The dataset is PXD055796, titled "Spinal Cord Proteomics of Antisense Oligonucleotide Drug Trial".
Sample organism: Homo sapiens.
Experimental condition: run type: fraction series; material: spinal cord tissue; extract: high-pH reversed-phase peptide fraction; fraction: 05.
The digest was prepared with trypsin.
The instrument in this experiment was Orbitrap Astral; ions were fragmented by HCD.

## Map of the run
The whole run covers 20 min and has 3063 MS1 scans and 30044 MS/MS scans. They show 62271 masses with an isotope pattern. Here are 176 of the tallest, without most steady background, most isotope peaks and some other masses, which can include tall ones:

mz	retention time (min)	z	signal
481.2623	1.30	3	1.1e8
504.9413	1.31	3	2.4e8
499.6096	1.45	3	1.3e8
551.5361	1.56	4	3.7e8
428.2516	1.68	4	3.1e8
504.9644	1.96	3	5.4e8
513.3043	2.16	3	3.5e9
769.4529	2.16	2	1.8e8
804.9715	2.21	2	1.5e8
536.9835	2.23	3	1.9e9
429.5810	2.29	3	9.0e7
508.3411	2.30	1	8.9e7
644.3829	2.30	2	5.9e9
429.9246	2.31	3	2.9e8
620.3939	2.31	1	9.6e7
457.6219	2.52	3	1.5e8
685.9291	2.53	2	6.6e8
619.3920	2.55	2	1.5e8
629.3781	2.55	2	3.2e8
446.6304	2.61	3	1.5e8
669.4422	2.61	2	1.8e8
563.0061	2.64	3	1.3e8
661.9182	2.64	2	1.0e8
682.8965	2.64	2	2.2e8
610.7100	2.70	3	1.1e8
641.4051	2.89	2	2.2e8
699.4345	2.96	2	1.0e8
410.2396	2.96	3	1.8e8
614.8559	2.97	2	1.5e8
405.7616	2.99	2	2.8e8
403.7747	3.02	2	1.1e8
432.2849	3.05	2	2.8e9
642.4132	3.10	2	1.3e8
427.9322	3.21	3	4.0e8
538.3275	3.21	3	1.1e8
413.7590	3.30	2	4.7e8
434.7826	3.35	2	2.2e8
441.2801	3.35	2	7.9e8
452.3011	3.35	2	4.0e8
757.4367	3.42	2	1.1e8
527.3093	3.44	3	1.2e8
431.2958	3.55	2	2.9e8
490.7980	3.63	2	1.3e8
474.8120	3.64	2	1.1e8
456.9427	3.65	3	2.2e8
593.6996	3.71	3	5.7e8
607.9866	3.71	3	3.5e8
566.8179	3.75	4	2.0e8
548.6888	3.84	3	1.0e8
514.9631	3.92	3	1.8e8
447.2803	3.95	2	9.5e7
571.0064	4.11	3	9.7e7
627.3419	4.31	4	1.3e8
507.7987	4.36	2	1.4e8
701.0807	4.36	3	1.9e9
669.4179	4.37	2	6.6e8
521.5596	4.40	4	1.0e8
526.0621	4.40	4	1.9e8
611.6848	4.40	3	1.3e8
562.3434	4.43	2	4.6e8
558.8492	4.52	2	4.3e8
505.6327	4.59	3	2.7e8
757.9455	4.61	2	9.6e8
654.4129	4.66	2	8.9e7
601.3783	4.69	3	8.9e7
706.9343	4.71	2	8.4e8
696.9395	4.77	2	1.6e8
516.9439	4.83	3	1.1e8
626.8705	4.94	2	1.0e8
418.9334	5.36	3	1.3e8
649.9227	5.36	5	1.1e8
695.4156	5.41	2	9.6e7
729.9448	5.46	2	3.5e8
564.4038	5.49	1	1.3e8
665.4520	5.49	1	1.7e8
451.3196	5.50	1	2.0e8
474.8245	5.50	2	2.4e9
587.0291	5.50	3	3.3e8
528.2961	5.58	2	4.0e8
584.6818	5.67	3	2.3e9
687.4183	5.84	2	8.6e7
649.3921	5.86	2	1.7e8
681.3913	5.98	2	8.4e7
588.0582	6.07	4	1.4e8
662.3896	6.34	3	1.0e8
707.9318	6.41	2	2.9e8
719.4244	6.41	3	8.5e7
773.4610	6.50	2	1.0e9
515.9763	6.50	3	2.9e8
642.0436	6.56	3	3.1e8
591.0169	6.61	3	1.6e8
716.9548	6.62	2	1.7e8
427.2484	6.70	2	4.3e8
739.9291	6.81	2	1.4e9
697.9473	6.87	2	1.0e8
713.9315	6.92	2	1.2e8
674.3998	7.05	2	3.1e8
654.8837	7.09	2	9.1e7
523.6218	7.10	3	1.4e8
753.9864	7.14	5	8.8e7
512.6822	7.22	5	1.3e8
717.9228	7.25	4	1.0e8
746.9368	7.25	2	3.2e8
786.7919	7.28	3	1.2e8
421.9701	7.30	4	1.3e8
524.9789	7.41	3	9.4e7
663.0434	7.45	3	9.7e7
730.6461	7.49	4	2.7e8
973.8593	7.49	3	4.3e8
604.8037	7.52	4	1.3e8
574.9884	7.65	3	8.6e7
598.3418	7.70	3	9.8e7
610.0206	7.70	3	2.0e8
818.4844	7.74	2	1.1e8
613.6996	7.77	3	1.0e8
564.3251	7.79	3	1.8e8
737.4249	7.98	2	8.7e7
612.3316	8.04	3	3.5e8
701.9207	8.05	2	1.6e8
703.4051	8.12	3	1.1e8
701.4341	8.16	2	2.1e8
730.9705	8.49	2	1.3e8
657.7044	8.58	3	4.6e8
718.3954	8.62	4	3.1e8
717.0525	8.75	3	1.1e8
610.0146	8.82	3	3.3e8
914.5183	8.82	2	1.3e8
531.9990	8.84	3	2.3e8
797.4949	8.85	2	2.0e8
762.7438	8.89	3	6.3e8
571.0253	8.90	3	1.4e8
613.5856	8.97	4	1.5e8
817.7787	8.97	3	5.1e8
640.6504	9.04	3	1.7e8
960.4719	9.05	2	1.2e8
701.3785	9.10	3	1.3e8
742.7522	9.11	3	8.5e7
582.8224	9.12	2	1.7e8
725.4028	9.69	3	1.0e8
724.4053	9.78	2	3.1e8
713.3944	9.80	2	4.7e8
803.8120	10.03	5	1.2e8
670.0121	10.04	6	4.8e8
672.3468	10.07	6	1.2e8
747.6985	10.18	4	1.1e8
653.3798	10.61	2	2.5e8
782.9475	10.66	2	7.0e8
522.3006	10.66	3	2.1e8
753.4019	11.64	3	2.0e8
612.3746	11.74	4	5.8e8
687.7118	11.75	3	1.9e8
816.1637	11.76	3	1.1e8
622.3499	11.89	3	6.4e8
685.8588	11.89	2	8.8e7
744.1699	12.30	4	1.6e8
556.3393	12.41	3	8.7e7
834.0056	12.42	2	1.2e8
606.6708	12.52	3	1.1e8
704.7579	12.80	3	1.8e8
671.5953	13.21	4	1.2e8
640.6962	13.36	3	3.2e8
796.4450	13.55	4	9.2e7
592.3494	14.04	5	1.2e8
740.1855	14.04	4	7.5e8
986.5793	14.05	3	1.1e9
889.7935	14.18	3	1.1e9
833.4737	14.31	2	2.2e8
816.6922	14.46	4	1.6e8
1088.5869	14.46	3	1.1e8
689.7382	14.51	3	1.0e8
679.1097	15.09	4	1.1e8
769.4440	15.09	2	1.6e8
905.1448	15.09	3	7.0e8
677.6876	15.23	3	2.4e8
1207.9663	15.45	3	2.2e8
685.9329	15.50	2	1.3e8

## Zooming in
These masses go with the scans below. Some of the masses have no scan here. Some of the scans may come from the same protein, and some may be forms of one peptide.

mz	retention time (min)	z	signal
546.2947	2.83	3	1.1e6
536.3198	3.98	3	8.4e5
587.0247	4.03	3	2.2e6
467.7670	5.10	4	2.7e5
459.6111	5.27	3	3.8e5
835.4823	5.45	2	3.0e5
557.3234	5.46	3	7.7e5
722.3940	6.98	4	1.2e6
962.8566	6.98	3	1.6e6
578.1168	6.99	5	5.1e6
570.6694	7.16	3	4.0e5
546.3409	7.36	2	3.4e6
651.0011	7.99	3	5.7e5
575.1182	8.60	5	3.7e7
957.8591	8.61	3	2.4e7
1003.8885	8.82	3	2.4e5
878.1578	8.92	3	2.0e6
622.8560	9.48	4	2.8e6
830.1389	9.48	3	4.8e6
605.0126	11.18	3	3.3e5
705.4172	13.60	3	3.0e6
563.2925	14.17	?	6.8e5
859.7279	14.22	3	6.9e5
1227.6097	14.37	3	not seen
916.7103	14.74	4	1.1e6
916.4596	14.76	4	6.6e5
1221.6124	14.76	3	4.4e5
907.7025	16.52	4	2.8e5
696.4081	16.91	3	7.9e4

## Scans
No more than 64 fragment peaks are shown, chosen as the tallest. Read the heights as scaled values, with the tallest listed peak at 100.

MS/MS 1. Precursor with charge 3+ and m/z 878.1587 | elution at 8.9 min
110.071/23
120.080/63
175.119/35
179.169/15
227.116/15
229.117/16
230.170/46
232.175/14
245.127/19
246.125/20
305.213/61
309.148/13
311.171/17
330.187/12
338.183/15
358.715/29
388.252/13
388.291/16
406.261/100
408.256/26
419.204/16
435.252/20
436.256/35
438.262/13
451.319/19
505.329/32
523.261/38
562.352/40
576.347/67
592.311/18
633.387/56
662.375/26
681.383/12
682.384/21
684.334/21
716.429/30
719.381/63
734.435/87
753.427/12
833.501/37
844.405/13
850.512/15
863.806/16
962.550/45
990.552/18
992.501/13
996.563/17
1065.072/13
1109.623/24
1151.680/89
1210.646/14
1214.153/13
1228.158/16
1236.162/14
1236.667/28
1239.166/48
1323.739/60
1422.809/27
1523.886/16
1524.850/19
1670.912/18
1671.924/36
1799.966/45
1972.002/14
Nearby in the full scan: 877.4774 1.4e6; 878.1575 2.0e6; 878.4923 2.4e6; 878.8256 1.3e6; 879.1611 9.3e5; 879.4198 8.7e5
Annotated peaks:
175.12,y1 +R
523.26,y4 +SNF
719.38,y6 +PV
1151.68,y7 +K[TMTpro]
576.35,y7 2+
1323.74,y9 +GD
662.38,y9 2+
1422.81,y10 +V
1670.91,y12 +FT
1799.97,y13 +E
406.26,b1 +[TMTpro]-T
505.33,b2 +V
562.35,b3 +G
633.39,b4 +A
734.44,b5 +T
833.50,b6 +V
962.55,b7 +E
1109.62,b8 +F
1210.65,b9 +T
419.20,y3-NH3
753.43,y11-H2O 2+
716.43,b5-H2O
229.12,internal VE
120.08,Imm-F
305.21,intact tag
1671.92,y12 isotope
Top candidate: [TMTpro]-TVGATVEFTVGDK[TMTpro]PVSNFR
Confidence: confident, 99%
Not ruled out: none found
From: Protein unc-119 homolog B (UNC119B, A6NIH7)

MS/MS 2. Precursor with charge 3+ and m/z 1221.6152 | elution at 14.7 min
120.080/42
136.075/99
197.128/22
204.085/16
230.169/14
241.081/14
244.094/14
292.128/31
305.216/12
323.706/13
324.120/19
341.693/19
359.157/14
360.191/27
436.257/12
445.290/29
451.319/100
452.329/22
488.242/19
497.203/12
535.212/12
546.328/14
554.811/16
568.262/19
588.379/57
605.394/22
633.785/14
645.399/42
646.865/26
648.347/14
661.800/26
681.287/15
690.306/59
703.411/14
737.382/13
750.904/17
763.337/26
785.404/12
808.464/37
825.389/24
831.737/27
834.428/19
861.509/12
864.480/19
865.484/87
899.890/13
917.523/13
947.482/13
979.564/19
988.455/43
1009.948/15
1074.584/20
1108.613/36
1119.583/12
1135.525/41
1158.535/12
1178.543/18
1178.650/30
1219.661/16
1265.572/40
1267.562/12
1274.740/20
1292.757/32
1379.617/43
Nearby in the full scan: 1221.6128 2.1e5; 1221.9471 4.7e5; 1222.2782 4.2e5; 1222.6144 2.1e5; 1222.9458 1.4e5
Annotated peaks:
451.32,y1 +K[TMTpro]
588.38,y2 +H
645.40,y3 +G
808.46,y4 +Y
865.48,y5 +G
1178.65,y8 +AEL
436.26,b1 +[TMTpro]-M
825.39,b4 +TQC[Carbamidomethyl]
988.46,b5 +Y
1135.53,b6 +F
244.09,internal EGG
359.16,internal QET
360.19,internal PVY
497.20,internal YFEG
120.08,Imm-F
136.08,Imm-Y
305.22,intact tag
Top candidate: [TMTpro]-MTQC[Carbamidomethyl]YFEGGYQETPVYLLAELGYGHK[TMTpro]
Confidence: probable, 90%
Not ruled out: none found
From: 5-oxoprolinase (OPLAH, O14841)

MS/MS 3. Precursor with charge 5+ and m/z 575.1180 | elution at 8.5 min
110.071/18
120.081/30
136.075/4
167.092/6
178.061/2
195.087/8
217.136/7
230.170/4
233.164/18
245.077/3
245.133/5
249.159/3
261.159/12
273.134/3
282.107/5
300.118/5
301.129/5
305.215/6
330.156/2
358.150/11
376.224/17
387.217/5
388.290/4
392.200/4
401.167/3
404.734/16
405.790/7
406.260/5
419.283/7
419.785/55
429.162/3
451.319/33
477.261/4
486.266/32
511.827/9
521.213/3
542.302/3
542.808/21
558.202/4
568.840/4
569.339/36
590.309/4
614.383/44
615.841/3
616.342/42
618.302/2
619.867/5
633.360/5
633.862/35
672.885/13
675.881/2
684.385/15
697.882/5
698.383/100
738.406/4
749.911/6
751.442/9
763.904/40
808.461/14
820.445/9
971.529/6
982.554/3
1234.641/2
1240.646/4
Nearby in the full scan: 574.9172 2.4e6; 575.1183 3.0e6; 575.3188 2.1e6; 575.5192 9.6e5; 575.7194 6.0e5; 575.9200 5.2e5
Annotated peaks:
451.32,y1 +K[TMTpro]
614.38,y2 +Y
751.44,y3 +H
376.22,y3 2+
808.46,y4 +G
404.73,y4 2+
971.53,y5 +Y
486.27,y5 2+
542.81,y6 2+ +I
616.34,y7 2+ +F
672.89,y8 2+ +L
738.41,y9 2+ +M
406.26,b1 +[TMTpro]-T
419.79,b2 2+ +K[TMTpro]
511.83,b4 2+ +PS
569.34,b5 2+ +D
633.86,b6 2+ +E
698.38,b7 2+ +E
763.90,b8 2+ +M
820.45,b9 2+ +L
167.09,internal GH-CO
195.09,internal GH
217.14,internal ML-CO
233.16,internal LF-CO
245.08,internal DE
245.13,internal ML
261.16,internal LF
273.13,internal HY-CO
282.11,internal PSD-H2O
300.12,internal PSD
301.13,internal HY
358.15,internal YGH
392.20,internal MLF
429.16,internal PSDE
521.21,internal YGHY
558.20,internal PSDEE
110.07,Imm-H
120.08,Imm-F
136.08,Imm-Y
305.22,intact tag
Top candidate: [TMTpro]-TK[TMTpro]PSDEEMLFIYGHYK[TMTpro] with an M+1 precursor
Confidence: confident, 99%
Not ruled out: none found
From: Acyl-CoA-binding protein (DBI, P07108)

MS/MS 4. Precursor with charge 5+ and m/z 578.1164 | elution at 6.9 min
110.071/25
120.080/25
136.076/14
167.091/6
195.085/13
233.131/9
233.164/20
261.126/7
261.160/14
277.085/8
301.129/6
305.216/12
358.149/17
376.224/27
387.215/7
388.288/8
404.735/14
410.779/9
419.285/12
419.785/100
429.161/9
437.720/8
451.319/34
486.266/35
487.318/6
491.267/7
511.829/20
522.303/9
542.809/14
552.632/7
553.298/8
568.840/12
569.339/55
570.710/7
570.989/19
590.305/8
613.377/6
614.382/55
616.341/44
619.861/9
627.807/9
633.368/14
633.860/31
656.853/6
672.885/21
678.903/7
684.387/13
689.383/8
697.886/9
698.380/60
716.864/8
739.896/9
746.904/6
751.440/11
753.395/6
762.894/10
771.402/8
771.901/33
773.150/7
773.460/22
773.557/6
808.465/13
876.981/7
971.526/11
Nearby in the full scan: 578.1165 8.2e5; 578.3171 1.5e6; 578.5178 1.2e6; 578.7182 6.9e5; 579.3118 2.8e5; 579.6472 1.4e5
Annotated peaks:
451.32,y1 +K[TMTpro]
614.38,y2 +Y
751.44,y3 +H
376.22,y3 2+
808.47,y4 +G
404.74,y4 2+
971.53,y5 +Y
486.27,y5 2+
542.81,y6 2+ +I
616.34,y7 2+ +F
672.89,y8 2+ +L
419.79,b2 2+ +[TMTpro]-TK[TMTpro]
511.83,b4 2+ +PS
569.34,b5 2+ +D
633.86,b6 2+ +E
698.38,b7 2+ +E
771.90,b8 2+ +M[Oxidation]
410.78,b2-H2O 2+
689.38,b7-H2O 2+
762.89,b8-H2O 2+
167.09,internal GH-CO
195.09,internal GH
233.13,internal M[Oxidation]L-CO
233.16,internal LF-CO
261.13,internal M[Oxidation]L
261.16,internal LF
277.09,internal EM[Oxidation]
301.13,internal HY
358.15,internal YGH
429.16,internal PSDE
110.07,Imm-H
120.08,Imm-F
136.08,Imm-Y
305.22,intact tag
Top candidate: [TMTpro]-TK[TMTpro]PSDEEM[Oxidation]LFIYGHYK[TMTpro]
Confidence: confident, 99%
Not ruled out: none found
From: Acyl-CoA-binding protein (DBI, P07108)

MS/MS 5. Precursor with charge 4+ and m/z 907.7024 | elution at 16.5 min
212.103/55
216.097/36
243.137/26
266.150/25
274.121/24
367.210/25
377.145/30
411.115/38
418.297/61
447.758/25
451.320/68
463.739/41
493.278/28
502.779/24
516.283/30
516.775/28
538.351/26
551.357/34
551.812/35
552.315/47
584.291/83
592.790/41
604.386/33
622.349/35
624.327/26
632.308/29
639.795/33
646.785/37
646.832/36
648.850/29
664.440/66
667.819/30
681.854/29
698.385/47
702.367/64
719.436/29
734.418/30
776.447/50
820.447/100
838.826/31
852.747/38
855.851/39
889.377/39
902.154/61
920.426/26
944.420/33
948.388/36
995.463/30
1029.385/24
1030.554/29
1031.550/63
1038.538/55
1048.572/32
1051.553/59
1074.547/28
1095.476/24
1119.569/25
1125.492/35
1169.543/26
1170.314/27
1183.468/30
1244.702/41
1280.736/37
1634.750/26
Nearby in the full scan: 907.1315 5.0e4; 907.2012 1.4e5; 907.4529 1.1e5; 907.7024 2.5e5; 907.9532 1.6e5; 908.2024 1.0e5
Annotated peaks:
451.32,y1 +K[TMTpro]
538.35,y2 +S
698.39,y3 +C[Carbamidomethyl]
463.74,y5 2+ +NN
418.30,b1 +[TMTpro]-L
604.39,b2 +W
820.45,b4 +ES
1031.55,b6 +PN
Top candidate: [TMTpro]-LWESPNVLC[Carbamidomethyl]LVYDVTNEESFNNC[Carbamidomethyl]SK[TMTpro] with an M+2 precursor
Confidence: probable, 90%
Not ruled out: none found
From: Intraflagellar transport protein 27 homolog (IFT27, Q9BW83)

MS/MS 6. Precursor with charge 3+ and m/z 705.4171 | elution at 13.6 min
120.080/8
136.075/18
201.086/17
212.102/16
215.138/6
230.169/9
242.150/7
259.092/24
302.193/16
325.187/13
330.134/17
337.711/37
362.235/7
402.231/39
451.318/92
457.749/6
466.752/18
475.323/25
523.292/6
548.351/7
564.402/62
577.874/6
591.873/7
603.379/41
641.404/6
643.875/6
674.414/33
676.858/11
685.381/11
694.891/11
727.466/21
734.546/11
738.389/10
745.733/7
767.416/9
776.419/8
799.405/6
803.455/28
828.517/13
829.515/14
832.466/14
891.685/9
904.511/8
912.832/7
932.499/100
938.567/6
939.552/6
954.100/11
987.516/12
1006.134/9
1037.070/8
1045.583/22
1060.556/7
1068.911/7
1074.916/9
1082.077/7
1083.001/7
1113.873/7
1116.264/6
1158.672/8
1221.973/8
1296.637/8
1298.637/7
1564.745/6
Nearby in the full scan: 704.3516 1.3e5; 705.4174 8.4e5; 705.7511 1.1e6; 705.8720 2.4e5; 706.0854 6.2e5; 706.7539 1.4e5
Annotated peaks:
451.32,y1 +K[TMTpro]
564.40,y2 +L
727.47,y3 +Y
828.52,y4 +T
591.87,y7 2+ +ILQ
362.24,b1 +[TMTpro]-G
475.32,b2 +I
603.38,b3 +Q
674.41,b4 +A
803.46,b5 +E
932.50,b6 +E
1045.58,b7 +I
1158.67,b8 +L
938.57,y5-H2O
939.55,y5-NH3
201.09,internal AE
242.15,internal IQ
259.09,internal EE
136.08,Imm-Y
Top candidate: [TMTpro]-GIQAEEILQTYLK[TMTpro]
Confidence: confident, 99%
Not ruled out: none found
From: Guanylate-binding protein 1 (GBP1, P32455) (or a close relative)

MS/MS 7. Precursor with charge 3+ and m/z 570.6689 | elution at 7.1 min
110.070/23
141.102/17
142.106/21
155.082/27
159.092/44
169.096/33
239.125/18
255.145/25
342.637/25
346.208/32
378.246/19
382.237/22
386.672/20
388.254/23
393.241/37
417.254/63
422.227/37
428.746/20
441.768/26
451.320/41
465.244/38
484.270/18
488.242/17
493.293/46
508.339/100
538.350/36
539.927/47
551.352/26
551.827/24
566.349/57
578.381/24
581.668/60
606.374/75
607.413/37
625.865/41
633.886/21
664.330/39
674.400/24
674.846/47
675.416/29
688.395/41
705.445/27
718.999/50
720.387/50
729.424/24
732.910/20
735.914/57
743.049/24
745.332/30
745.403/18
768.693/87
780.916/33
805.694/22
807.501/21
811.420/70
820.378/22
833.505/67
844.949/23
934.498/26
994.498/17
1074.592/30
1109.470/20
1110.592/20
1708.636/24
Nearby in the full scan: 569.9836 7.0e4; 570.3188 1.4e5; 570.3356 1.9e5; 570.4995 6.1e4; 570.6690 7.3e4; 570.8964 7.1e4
Annotated peaks:
451.32,y1 +K[TMTpro]
508.34,y2 +G
607.41,y3 +V
388.25,y5 2+ +PA
566.35,y9 2+
465.24,b1 +[TMTpro]-C[Carbamidomethyl]
934.50,b6
Top candidate: [TMTpro]-C[Carbamidomethyl]ILAGDPAVGK[TMTpro] with an M+1 precursor
Confidence: likely, 75%
Not ruled out: something else (unlikely, 25%)
From: Intraflagellar transport protein 27 homolog (IFT27, Q9BW83), if the peptide is right

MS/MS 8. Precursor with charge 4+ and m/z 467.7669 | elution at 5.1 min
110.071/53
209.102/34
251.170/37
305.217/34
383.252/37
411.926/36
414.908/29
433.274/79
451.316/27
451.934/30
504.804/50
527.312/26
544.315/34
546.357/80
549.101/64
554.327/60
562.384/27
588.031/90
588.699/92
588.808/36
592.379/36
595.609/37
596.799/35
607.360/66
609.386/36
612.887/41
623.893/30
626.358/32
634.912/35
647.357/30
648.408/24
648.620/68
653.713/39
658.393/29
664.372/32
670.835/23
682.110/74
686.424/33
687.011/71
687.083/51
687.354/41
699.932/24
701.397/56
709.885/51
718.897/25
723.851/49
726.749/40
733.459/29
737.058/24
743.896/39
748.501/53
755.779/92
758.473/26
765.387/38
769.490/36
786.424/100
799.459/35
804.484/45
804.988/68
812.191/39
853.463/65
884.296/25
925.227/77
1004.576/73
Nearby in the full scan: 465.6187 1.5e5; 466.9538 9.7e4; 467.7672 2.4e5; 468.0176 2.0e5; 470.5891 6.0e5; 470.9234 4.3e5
Annotated peaks:
687.35,y5
786.42,y6 +V
433.27,b1 +[TMTpro]-Q
546.36,b2 +L
596.80,y11-NH3 2+
709.89,y13-NH3 2+
647.36,b10-NH3 2+
110.07,Imm-H
305.22,intact tag
Top candidate: [TMTpro]-QLLGSAHAVEVFHR
Confidence: probable, 90%
Not ruled out: none found
From: Spectrin alpha chain, erythrocytic 1 (SPTA1, P02549)

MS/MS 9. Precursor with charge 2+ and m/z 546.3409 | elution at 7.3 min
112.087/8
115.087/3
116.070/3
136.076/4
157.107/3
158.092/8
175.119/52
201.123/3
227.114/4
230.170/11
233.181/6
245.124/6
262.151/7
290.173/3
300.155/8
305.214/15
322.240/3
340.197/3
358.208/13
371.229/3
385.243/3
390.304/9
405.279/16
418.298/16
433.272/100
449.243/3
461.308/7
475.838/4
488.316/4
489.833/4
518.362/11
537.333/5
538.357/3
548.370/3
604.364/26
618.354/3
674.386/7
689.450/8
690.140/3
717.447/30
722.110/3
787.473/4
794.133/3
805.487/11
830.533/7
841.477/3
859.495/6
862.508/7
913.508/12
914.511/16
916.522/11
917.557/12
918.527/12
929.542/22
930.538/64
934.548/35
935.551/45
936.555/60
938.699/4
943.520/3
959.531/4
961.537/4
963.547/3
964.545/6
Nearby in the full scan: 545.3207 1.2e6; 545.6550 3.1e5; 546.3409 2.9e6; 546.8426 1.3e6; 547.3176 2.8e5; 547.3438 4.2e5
Annotated peaks:
175.12,y1 +R
262.15,y2 +S
488.32,y4 +LL
674.39,y6 +EG
418.30,b1 +[TMTpro]-L
604.36,b3 +EG
717.45,b4 +L
830.53,b5 +L
917.56,b6 +S
157.11,y1-H2O
158.09,y1-NH3
245.12,y2-NH3
358.21,y3-NH3
390.30,a1
689.45,a4
537.33,parent-H2O 2+
300.16,internal EGL
371.23,internal GLLS
112.09,Imm-R-NH3
305.21,intact tag
Top candidate: [TMTpro]-LEGLLSR
Confidence: probable, 90%
Not ruled out: none found
From: 5-oxoprolinase (OPLAH, O14841) (or a close relative)

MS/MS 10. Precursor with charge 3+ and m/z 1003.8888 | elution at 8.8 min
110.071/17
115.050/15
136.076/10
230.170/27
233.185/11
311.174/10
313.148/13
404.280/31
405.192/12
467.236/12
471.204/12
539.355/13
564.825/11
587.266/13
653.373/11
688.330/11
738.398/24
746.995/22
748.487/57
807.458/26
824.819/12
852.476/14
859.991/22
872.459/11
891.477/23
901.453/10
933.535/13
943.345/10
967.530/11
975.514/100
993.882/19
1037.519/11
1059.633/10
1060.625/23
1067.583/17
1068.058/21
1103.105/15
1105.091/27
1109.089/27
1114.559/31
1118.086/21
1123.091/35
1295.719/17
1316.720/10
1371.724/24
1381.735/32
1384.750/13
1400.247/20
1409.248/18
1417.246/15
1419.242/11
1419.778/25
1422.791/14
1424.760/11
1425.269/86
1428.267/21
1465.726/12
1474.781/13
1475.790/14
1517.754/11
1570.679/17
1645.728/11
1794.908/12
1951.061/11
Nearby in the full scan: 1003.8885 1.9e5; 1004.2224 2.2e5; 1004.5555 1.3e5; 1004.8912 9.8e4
Annotated peaks:
748.49,y4
1060.63,y7 +PSQ
1422.79,y10 +SFQ
967.53,y15 2+
404.28,b1 +[TMTpro]-V
1474.78,b12
975.51,b16 2+
313.15,internal QPS
1475.79,b12 isotope
Top candidate: [TMTpro]-VVSSEGGRPSVDLSFQPSQPLSK[TMTpro]
Confidence: probable, 90%
Not ruled out: none found
From: Tuberin (TSC2, P49815)

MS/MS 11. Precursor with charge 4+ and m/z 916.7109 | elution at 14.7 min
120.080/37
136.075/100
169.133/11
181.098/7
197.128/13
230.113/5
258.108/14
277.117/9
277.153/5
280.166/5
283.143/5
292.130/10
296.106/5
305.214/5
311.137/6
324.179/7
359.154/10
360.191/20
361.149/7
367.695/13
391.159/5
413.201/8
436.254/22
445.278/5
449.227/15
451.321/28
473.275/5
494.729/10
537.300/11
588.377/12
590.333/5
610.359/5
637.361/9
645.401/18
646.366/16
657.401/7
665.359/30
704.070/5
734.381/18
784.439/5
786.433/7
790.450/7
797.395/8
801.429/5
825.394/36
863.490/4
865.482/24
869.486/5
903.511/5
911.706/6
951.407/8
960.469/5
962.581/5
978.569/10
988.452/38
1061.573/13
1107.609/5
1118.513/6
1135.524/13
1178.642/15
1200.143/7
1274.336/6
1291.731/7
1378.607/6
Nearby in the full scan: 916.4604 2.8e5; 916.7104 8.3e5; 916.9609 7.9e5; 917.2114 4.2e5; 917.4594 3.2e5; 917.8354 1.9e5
Annotated peaks:
451.32,y1 +K[TMTpro]
588.38,y2 +H
645.40,y3 +G
865.48,y5 +GY
978.57,y6 +L
1107.61,y7 +E
1178.64,y8 +A
1291.73,y9 +L
646.37,y9 2+
784.44,y11 2+ +YL
1061.57,y16 2+
1200.14,y19 2+ +GGY
436.25,b1 +[TMTpro]-M
537.30,b2 +T
665.36,b3 +Q
825.39,b4 +C[Carbamidomethyl]
988.45,b5 +Y
1135.52,b6 +F
1378.61,b9 +EGG
790.45,y4-H2O
637.36,a3
797.40,a4
169.13,internal PV-CO
197.13,internal PV
230.11,internal TQ
258.11,internal QE
277.12,internal FE
277.15,internal YL
283.14,internal YF-CO
292.13,internal YQ
311.14,internal YF
359.15,internal QET
360.19,internal PVY
391.16,internal FEGG
473.28,internal PVYL
120.08,Imm-F
136.08,Imm-Y
305.21,intact tag
Top candidate: [TMTpro]-MTQC[Carbamidomethyl]YFEGGYQETPVYLLAELGYGHK[TMTpro] with an M+1 precursor
Confidence: confident, 99%
Not ruled out: none found
From: 5-oxoprolinase (OPLAH, O14841)

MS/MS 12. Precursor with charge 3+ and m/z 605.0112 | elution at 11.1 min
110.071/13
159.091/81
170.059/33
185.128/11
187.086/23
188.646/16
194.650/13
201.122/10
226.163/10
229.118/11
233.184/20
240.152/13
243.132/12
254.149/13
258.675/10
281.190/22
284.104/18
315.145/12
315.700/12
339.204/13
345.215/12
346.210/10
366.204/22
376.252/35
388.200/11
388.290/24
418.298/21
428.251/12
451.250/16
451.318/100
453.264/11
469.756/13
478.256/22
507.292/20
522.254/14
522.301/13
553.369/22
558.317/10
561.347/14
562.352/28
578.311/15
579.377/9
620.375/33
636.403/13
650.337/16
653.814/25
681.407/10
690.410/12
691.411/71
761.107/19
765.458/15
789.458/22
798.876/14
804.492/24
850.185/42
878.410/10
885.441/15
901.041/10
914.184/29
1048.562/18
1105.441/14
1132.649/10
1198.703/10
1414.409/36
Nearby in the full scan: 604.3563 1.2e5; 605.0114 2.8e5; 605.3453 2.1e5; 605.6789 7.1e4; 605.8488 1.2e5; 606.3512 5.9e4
Annotated peaks:
451.32,y1 +K[TMTpro]
226.16,y1 2+
579.38,y2 +Q
765.46,y3 +W
376.25,b1 +[TMTpro]-A
507.29,b2 +M
620.38,b3 +L
691.41,b4 +A
804.49,b5 +I
1048.56,b7 +ED
562.35,y2-NH3
159.09,Imm-W
Top candidate: [TMTpro]-AMLAIEDWQK[TMTpro]
Confidence: confident, 99%
Not ruled out: none found
From: EH domain-binding protein 1-like protein 1 (EHBP1L1, Q8N3D4) (or a close relative)

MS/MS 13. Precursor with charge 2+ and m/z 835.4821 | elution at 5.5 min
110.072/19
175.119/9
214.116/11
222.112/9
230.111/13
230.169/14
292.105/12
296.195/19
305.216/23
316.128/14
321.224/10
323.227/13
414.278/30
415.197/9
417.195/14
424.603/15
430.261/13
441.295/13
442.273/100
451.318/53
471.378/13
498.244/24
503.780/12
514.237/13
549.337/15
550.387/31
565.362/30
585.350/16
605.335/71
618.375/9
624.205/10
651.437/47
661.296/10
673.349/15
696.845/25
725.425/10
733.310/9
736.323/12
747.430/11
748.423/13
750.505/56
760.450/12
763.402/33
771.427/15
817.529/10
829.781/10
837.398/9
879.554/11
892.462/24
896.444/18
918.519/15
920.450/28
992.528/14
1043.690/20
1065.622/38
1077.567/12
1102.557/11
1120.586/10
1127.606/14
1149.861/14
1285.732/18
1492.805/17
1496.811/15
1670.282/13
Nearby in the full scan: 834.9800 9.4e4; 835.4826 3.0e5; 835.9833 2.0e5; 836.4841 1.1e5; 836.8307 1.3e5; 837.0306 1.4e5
Annotated peaks:
451.32,y1 +K[TMTpro]
550.39,y2 +V
651.44,y3 +T
750.51,y4 +V
879.55,y5 +E
1065.62,y6 +W
442.27,b1 +[TMTpro]-H
605.34,b2 +Y
920.45,b4 +WE
1120.59,b6 +VT
1102.56,b6-H2O
414.28,a1
892.46,a4
316.13,internal WE
415.20,internal WEV
110.07,Imm-H
305.22,intact tag
Top candidate: [TMTpro]-HYWEVTVK[TMTpro]
Confidence: confident, 99%
Not ruled out: none found
From: SPRY domain-containing protein 4 (SPRYD4, Q8WW59)

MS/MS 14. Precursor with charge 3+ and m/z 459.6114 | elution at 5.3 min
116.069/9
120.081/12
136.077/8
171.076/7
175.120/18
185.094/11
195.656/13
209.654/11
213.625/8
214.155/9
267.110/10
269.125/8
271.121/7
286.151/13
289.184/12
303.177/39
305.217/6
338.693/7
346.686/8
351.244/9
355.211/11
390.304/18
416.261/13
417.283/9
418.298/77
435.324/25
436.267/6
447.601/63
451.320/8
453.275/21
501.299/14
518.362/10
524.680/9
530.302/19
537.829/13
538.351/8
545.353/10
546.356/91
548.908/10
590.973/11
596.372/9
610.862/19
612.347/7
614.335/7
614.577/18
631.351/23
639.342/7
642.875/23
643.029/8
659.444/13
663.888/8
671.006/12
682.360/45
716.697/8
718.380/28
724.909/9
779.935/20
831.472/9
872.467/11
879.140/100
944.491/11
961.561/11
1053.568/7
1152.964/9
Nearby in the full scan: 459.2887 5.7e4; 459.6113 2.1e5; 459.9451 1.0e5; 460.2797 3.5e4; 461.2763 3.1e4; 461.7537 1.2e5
Annotated peaks:
175.12,y1 +R
303.18,y2 +Q
416.26,y3 +L
530.30,y4 +N
631.35,y5 +T
718.38,y6 +S
831.47,y7 +I
418.30,b1 +[TMTpro]-L
546.36,b2 +Q
659.44,b3 +I
961.56,b6 +STN
286.15,y2-NH3
390.30,a1
518.36,a2
Top candidate: [TMTpro]-LQISTNLQR
Confidence: confident, 99%
Not ruled out: none found
From: DNA repair protein RAD50 (RAD50, Q92878)

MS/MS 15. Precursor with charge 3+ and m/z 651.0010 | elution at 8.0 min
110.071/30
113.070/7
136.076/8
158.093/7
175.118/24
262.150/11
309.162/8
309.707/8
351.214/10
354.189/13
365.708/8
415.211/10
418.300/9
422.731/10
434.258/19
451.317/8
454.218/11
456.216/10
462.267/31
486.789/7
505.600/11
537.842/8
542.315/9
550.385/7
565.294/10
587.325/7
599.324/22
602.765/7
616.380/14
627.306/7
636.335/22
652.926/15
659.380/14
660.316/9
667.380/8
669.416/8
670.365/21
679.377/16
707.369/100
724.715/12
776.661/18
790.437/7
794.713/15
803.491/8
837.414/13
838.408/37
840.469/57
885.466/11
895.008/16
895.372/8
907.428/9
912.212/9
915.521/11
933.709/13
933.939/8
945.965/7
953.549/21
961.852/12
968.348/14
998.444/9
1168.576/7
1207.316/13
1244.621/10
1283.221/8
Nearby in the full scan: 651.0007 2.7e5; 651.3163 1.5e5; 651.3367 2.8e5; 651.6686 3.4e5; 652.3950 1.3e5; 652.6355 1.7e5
Annotated peaks:
175.12,y1 +R
262.15,y2 +S
462.27,y4 +SL
599.32,y5 +H
670.37,y6 +A
840.47,y8 +GL
953.55,y9 +L
1244.62,y11 +MC[Carbamidomethyl]
434.26,b1 +[TMTpro]-E
565.29,b2 +M
636.34,b3 +A
707.37,b4 +A
838.41,b5 +M
998.44,b6 +C[Carbamidomethyl]
158.09,y1-NH3
679.38,a4
110.07,Imm-H
Top candidate: [TMTpro]-EMAAMC[Carbamidomethyl]LGLAHSLSR
Confidence: confident, 99%
Not ruled out: none found
From: Nucleolar protein 58 (NOP58, Q9Y2X3)

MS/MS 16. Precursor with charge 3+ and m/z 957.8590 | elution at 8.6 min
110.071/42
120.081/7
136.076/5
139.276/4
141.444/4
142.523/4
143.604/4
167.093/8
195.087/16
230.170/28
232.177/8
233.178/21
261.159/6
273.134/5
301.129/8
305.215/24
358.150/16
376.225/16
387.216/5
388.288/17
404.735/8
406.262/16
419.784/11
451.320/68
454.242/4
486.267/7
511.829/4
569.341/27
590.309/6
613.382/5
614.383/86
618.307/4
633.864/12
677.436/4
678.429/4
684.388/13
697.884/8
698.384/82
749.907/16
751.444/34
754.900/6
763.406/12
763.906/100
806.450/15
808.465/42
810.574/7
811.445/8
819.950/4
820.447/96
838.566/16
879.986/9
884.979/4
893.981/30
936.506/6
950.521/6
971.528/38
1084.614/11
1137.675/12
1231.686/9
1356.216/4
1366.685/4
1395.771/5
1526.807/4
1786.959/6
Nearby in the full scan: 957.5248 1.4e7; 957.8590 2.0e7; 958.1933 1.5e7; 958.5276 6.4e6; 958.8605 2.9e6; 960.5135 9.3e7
Annotated peaks:
451.32,y1 +K[TMTpro]
614.38,y2 +Y
751.44,y3 +H
376.23,y3 2+
808.47,y4 +G
404.74,y4 2+
971.53,y5 +Y
486.27,y5 2+
1084.61,y6 +I
1231.69,y7 +F
406.26,b1 +[TMTpro]-T
838.57,b2 +K[TMTpro]
419.78,b2 2+
511.83,b4 2+ +PS
1137.68,b5 +D
569.34,b5 2+
633.86,b6 2+ +E
1395.77,b7 +E
698.38,b7 2+
1526.81,b8 +M
763.91,b8 2+
820.45,b9 2+ +L
1786.96,b10 +F
893.98,b10 2+
950.52,b11 2+ +I
754.90,b8-H2O 2+
811.45,b9-H2O 2+
884.98,b10-H2O 2+
810.57,a2
167.09,internal GH-CO
195.09,internal GH
261.16,internal LF
273.13,internal HY-CO
301.13,internal HY
358.15,internal YGH
110.07,Imm-H
120.08,Imm-F
136.08,Imm-Y
305.22,intact tag
Top candidate: [TMTpro]-TK[TMTpro]PSDEEMLFIYGHYK[TMTpro] with an M+1 precursor
Confidence: confident, 99%
Not ruled out: none found
From: Acyl-CoA-binding protein (DBI, P07108)

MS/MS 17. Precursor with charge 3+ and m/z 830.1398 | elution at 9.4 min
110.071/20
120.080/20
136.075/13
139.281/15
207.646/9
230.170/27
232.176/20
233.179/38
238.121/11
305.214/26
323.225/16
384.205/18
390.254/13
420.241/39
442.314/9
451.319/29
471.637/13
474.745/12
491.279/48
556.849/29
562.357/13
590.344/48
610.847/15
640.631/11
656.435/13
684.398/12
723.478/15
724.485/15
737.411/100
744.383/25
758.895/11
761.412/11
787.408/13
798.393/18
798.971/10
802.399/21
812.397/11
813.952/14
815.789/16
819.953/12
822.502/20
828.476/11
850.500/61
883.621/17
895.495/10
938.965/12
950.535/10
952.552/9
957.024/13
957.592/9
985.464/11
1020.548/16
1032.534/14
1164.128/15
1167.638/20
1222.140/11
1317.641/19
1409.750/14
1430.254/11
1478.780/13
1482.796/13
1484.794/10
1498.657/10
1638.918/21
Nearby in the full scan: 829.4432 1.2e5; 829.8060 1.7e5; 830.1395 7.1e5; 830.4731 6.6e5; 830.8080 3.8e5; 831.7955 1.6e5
Annotated peaks:
451.32,y1 +K[TMTpro]
883.62,y2 +K[TMTpro]
442.31,y2 2+
556.85,y4 2+ +ND
1638.92,y9
819.95,y9 2+
420.24,b1 +[TMTpro]-D
491.28,b2 +A
590.34,b3 +V
737.41,b4 +F
850.50,b5 +I
562.36,a3
822.50,a5
120.08,Imm-F
305.21,intact tag
Top candidate: [TMTpro]-DAVFIPAGWDNDK[TMTpro]K[TMTpro]
Confidence: confident, 99%
Not ruled out: none found
From: Cytoplasmic dynein 1 light intermediate chain 1 (DYNC1LI1, Q9Y6G9)

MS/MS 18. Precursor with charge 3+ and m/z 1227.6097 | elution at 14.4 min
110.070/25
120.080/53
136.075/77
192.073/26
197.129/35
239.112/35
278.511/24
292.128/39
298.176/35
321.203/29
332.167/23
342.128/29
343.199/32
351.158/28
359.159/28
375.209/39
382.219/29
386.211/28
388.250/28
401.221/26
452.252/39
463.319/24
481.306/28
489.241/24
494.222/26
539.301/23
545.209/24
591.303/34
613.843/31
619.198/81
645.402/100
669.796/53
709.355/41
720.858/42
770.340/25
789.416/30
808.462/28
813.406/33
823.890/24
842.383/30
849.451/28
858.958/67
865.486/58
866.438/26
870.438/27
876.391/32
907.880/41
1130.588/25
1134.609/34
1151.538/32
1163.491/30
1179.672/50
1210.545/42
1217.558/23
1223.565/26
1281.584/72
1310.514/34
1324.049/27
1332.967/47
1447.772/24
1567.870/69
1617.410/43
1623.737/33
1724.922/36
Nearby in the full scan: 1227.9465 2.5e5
Annotated peaks:
645.40,y3 +GHK[TMTpro]
808.46,y4 +Y
865.49,y5 +G
1567.87,y11
452.25,b1 +[TMTpro]-M[Oxidation]
1151.54,b6
1134.61,y17-NH3 2+
298.18,internal TPV
359.16,internal QET
110.07,Imm-H
120.08,Imm-F
136.08,Imm-Y
Top candidate: [TMTpro]-M[Oxidation]TQC[Carbamidomethyl]YFEGGYQETPVYLLAELGYGHK[TMTpro] with an M+2 precursor
Confidence: possible, 60%
Not ruled out: something else (possible, 40%)
From: 5-oxoprolinase (OPLAH, O14841), if the peptide is right

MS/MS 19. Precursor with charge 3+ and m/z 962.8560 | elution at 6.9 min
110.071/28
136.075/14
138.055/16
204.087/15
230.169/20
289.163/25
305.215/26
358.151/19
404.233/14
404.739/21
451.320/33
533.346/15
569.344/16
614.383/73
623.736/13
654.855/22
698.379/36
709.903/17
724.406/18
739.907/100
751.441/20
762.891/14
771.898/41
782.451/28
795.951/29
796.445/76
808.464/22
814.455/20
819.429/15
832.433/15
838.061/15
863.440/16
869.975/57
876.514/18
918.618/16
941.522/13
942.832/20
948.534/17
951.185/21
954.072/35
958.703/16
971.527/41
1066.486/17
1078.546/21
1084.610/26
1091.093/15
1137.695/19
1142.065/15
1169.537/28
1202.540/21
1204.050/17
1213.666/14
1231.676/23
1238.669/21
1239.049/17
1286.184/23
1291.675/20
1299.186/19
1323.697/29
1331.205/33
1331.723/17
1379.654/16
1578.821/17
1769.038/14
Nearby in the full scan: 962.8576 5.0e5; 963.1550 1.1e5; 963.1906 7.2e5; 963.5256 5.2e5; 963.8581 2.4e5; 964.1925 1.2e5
The same neutral mass as scan 4, at another charge and at about the same time. The peaks in common include scan 4's b7 2+, b8 2+, y1, y2, y3, y4, y4 2+ and y5.
Annotated peaks:
451.32,y1 +K[TMTpro]
614.38,y2 +Y
751.44,y3 +H
808.46,y4 +G
404.74,y4 2+
971.53,y5 +Y
1084.61,y6 +I
1231.68,y7 +F
569.34,b5 2+
698.38,b7 2+ +EE
771.90,b8 2+ +M[Oxidation]
762.89,b8-H2O 2+
819.43,b9-H2O 2+
941.52,parent-CH4SO 3+
358.15,internal YGH
110.07,Imm-H
136.08,Imm-Y
305.22,intact tag
Top candidate: [TMTpro]-TK[TMTpro]PSDEEM[Oxidation]LFIYGHYK[TMTpro]
Confidence: confident, 99%
Not ruled out: none found
From: Acyl-CoA-binding protein (DBI, P07108)

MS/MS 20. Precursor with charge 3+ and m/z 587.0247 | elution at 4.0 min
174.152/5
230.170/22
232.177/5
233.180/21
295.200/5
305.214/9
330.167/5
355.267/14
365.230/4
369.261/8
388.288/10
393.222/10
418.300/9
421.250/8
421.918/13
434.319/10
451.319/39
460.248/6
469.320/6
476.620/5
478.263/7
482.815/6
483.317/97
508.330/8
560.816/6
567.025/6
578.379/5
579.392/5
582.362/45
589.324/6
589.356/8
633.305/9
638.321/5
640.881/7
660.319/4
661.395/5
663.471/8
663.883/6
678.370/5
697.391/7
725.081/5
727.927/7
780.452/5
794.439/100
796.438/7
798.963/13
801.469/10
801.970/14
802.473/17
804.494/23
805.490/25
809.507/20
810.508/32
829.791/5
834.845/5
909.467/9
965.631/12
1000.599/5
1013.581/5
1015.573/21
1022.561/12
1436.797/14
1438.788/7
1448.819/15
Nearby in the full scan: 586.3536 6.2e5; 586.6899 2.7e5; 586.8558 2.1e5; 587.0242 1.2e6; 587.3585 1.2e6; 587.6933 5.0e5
Annotated peaks:
451.32,y1 +K[TMTpro]
582.36,y2 +M
697.39,y3 +N[Deamidated]
794.44,y4 +P
909.47,y5 +D
1022.56,y6 +I
369.26,b1 2+ +[TMTpro]-K[TMTpro]
965.63,b3 +ID
483.32,b3 2+
589.36,b5 2+ +PN[Deamidated]
305.21,intact tag
Top candidate: [TMTpro]-K[TMTpro]IDPN[Deamidated]MK[TMTpro]
Confidence: confident, 99%
Not ruled out: none found
From: Cytoplasmic dynein 1 light intermediate chain 1 (DYNC1LI1, Q9Y6G9)

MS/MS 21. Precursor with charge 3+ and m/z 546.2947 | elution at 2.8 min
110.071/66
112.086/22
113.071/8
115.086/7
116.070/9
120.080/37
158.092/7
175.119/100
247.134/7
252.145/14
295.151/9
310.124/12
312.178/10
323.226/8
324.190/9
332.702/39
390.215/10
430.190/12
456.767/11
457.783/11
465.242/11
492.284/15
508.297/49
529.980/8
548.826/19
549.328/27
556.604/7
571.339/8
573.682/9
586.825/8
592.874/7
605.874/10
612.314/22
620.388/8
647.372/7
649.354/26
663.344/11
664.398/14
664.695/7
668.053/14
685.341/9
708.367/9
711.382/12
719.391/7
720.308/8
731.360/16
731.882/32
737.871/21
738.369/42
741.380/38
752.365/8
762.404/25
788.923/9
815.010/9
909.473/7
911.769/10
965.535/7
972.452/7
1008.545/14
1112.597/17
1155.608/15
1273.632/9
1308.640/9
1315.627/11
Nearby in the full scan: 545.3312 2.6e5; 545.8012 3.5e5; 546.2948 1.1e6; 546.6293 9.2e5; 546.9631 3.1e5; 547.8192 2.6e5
Annotated peaks:
175.12,y1 +R
312.18,y2 +H
508.30,y4 +PV
664.40,y5 +R
332.70,y5 2+
390.22,y6 2+ +D
586.83,y9 2+ +FVF
465.24,b1 +[TMTpro]-C[Carbamidomethyl]
612.31,b2 +F
711.38,b3 +V
663.34,b8 2+
731.88,b9 2+ +H
158.09,y1-NH3
295.15,y2-NH3
647.37,y5-NH3
324.19,y5-NH3 2+
762.40,y6-NH3
909.47,y7-NH3
1008.55,y8-NH3
1155.61,y9-NH3
110.07,Imm-H
112.09,Imm-R-NH3
120.08,Imm-F
Top candidate: [TMTpro]-C[Carbamidomethyl]FVFDRPVHR
Confidence: confident, 99%
Not ruled out: none found
From: Guanylate-binding protein 1 (GBP1, P32455)

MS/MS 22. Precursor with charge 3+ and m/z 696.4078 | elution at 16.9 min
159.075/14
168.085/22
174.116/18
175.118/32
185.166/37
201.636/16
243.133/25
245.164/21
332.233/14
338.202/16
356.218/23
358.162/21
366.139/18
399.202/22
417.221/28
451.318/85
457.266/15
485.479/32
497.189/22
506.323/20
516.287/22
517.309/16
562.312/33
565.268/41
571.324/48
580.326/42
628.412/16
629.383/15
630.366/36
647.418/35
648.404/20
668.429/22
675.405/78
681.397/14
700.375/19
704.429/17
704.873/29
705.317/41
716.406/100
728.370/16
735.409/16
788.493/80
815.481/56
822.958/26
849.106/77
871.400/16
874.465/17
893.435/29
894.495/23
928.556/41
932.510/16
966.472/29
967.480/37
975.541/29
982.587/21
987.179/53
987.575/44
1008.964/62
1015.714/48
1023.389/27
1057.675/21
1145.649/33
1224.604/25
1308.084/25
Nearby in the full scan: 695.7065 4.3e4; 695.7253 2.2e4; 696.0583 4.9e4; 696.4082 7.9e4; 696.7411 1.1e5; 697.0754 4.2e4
Annotated peaks:
175.12,y1 +R
417.22,y3 +NQ
516.29,y4 +V
629.38,y5 +L
716.41,y6 +S
815.48,y7 +V
928.56,y8 +L
562.31,b2 +[TMTpro]-EQ
675.41,b3 +L
788.49,b4 +L
356.22,internal LLE
Top candidate: [TMTpro]-EQLLLEELVSLVNQR
Confidence: confident, 99%
Not ruled out: none found
From: EH domain-binding protein 1-like protein 1 (EHBP1L1, Q8N3D4)

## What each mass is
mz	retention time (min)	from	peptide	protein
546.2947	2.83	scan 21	[TMTpro]-C[Carbamidomethyl]FVFDRPVHR	GBP1
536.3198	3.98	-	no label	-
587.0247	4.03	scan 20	[TMTpro]-K[TMTpro]IDPN[Deamidated]MK[TMTpro]	DYNC1LI1
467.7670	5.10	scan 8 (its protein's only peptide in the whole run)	[TMTpro]-QLLGSAHAVEVFHR	SPTA1 (rests on one peptide)
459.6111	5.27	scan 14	[TMTpro]-LQISTNLQR	RAD50
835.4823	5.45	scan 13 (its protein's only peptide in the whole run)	[TMTpro]-HYWEVTVK[TMTpro]	SPRYD4 (rests on one peptide)
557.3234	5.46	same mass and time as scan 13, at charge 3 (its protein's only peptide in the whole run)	[TMTpro]-HYWEVTVK[TMTpro]	SPRYD4 (rests on one peptide)
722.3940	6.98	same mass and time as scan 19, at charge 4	[TMTpro]-TK[TMTpro]PSDEEM[Oxidation]LFIYGHYK[TMTpro]	DBI
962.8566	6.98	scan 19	[TMTpro]-TK[TMTpro]PSDEEM[Oxidation]LFIYGHYK[TMTpro]	DBI
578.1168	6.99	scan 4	[TMTpro]-TK[TMTpro]PSDEEM[Oxidation]LFIYGHYK[TMTpro]	DBI
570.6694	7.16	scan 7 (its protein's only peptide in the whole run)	[TMTpro]-C[Carbamidomethyl]ILAGDPAVGK[TMTpro] with an M+1 precursor (uncertain)	IFT27, if the peptide is right (rests on one peptide)
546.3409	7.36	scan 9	[TMTpro]-LEGLLSR	OPLAH (or a close relative)
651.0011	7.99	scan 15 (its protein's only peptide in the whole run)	[TMTpro]-EMAAMC[Carbamidomethyl]LGLAHSLSR	NOP58 (rests on one peptide)
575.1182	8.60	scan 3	[TMTpro]-TK[TMTpro]PSDEEMLFIYGHYK[TMTpro] with an M+1 precursor	DBI
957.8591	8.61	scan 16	[TMTpro]-TK[TMTpro]PSDEEMLFIYGHYK[TMTpro] with an M+1 precursor	DBI
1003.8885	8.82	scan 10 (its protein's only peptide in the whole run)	[TMTpro]-VVSSEGGRPSVDLSFQPSQPLSK[TMTpro]	TSC2 (rests on one peptide)
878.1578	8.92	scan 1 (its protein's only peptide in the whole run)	[TMTpro]-TVGATVEFTVGDK[TMTpro]PVSNFR	UNC119B (rests on one peptide)
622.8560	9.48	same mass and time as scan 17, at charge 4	[TMTpro]-DAVFIPAGWDNDK[TMTpro]K[TMTpro]	DYNC1LI1
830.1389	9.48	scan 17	[TMTpro]-DAVFIPAGWDNDK[TMTpro]K[TMTpro]	DYNC1LI1
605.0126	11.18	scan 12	[TMTpro]-AMLAIEDWQK[TMTpro]	EHBP1L1 (or a close relative)
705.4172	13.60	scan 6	[TMTpro]-GIQAEEILQTYLK[TMTpro]	GBP1 (or a close relative)
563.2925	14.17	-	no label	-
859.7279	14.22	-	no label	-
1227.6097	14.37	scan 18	[TMTpro]-M[Oxidation]TQC[Carbamidomethyl]YFEGGYQETPVYLLAELGYGHK[TMTpro] with an M+2 precursor (uncertain)	OPLAH, if the peptide is right
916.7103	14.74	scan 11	[TMTpro]-MTQC[Carbamidomethyl]YFEGGYQETPVYLLAELGYGHK[TMTpro] with an M+1 precursor	OPLAH
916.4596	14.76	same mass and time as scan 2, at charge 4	[TMTpro]-MTQC[Carbamidomethyl]YFEGGYQETPVYLLAELGYGHK[TMTpro]	OPLAH
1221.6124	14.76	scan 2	[TMTpro]-MTQC[Carbamidomethyl]YFEGGYQETPVYLLAELGYGHK[TMTpro]	OPLAH
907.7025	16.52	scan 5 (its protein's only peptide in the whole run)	[TMTpro]-LWESPNVLC[Carbamidomethyl]LVYDVTNEESFNNC[Carbamidomethyl]SK[TMTpro] with an M+2 precursor	IFT27 (rests on one peptide)
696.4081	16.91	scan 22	[TMTpro]-EQLLLEELVSLVNQR	EHBP1L1

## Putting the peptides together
- Scans 2, 9 and 11: 2 peptides of 5-oxoprolinase (OPLAH, O14841). These scans cover residues 176-182 and 662-687 of its 1288 residues. 1 of the peptides could also come from a close relative. Scan 18 may belong here too.
- Scans 6 and 21: 2 peptides of Guanylate-binding protein 1 (GBP1, P32455). These scans cover residues 235-244 and 454-466 of its 592 residues. 1 of the peptides could also come from a close relative.
- Scans 12 and 22: 2 peptides of EH domain-binding protein 1-like protein 1 (EHBP1L1, Q8N3D4). These scans cover residues 1447-1456 and 1464-1478 of its 1523 residues. 1 of the peptides could also come from a close relative.
- Scans 17 and 20: 2 peptides of Cytoplasmic dynein 1 light intermediate chain 1 (DYNC1LI1, Q9Y6G9). These scans cover residues 319-332 and 429-435 of its 523 residues.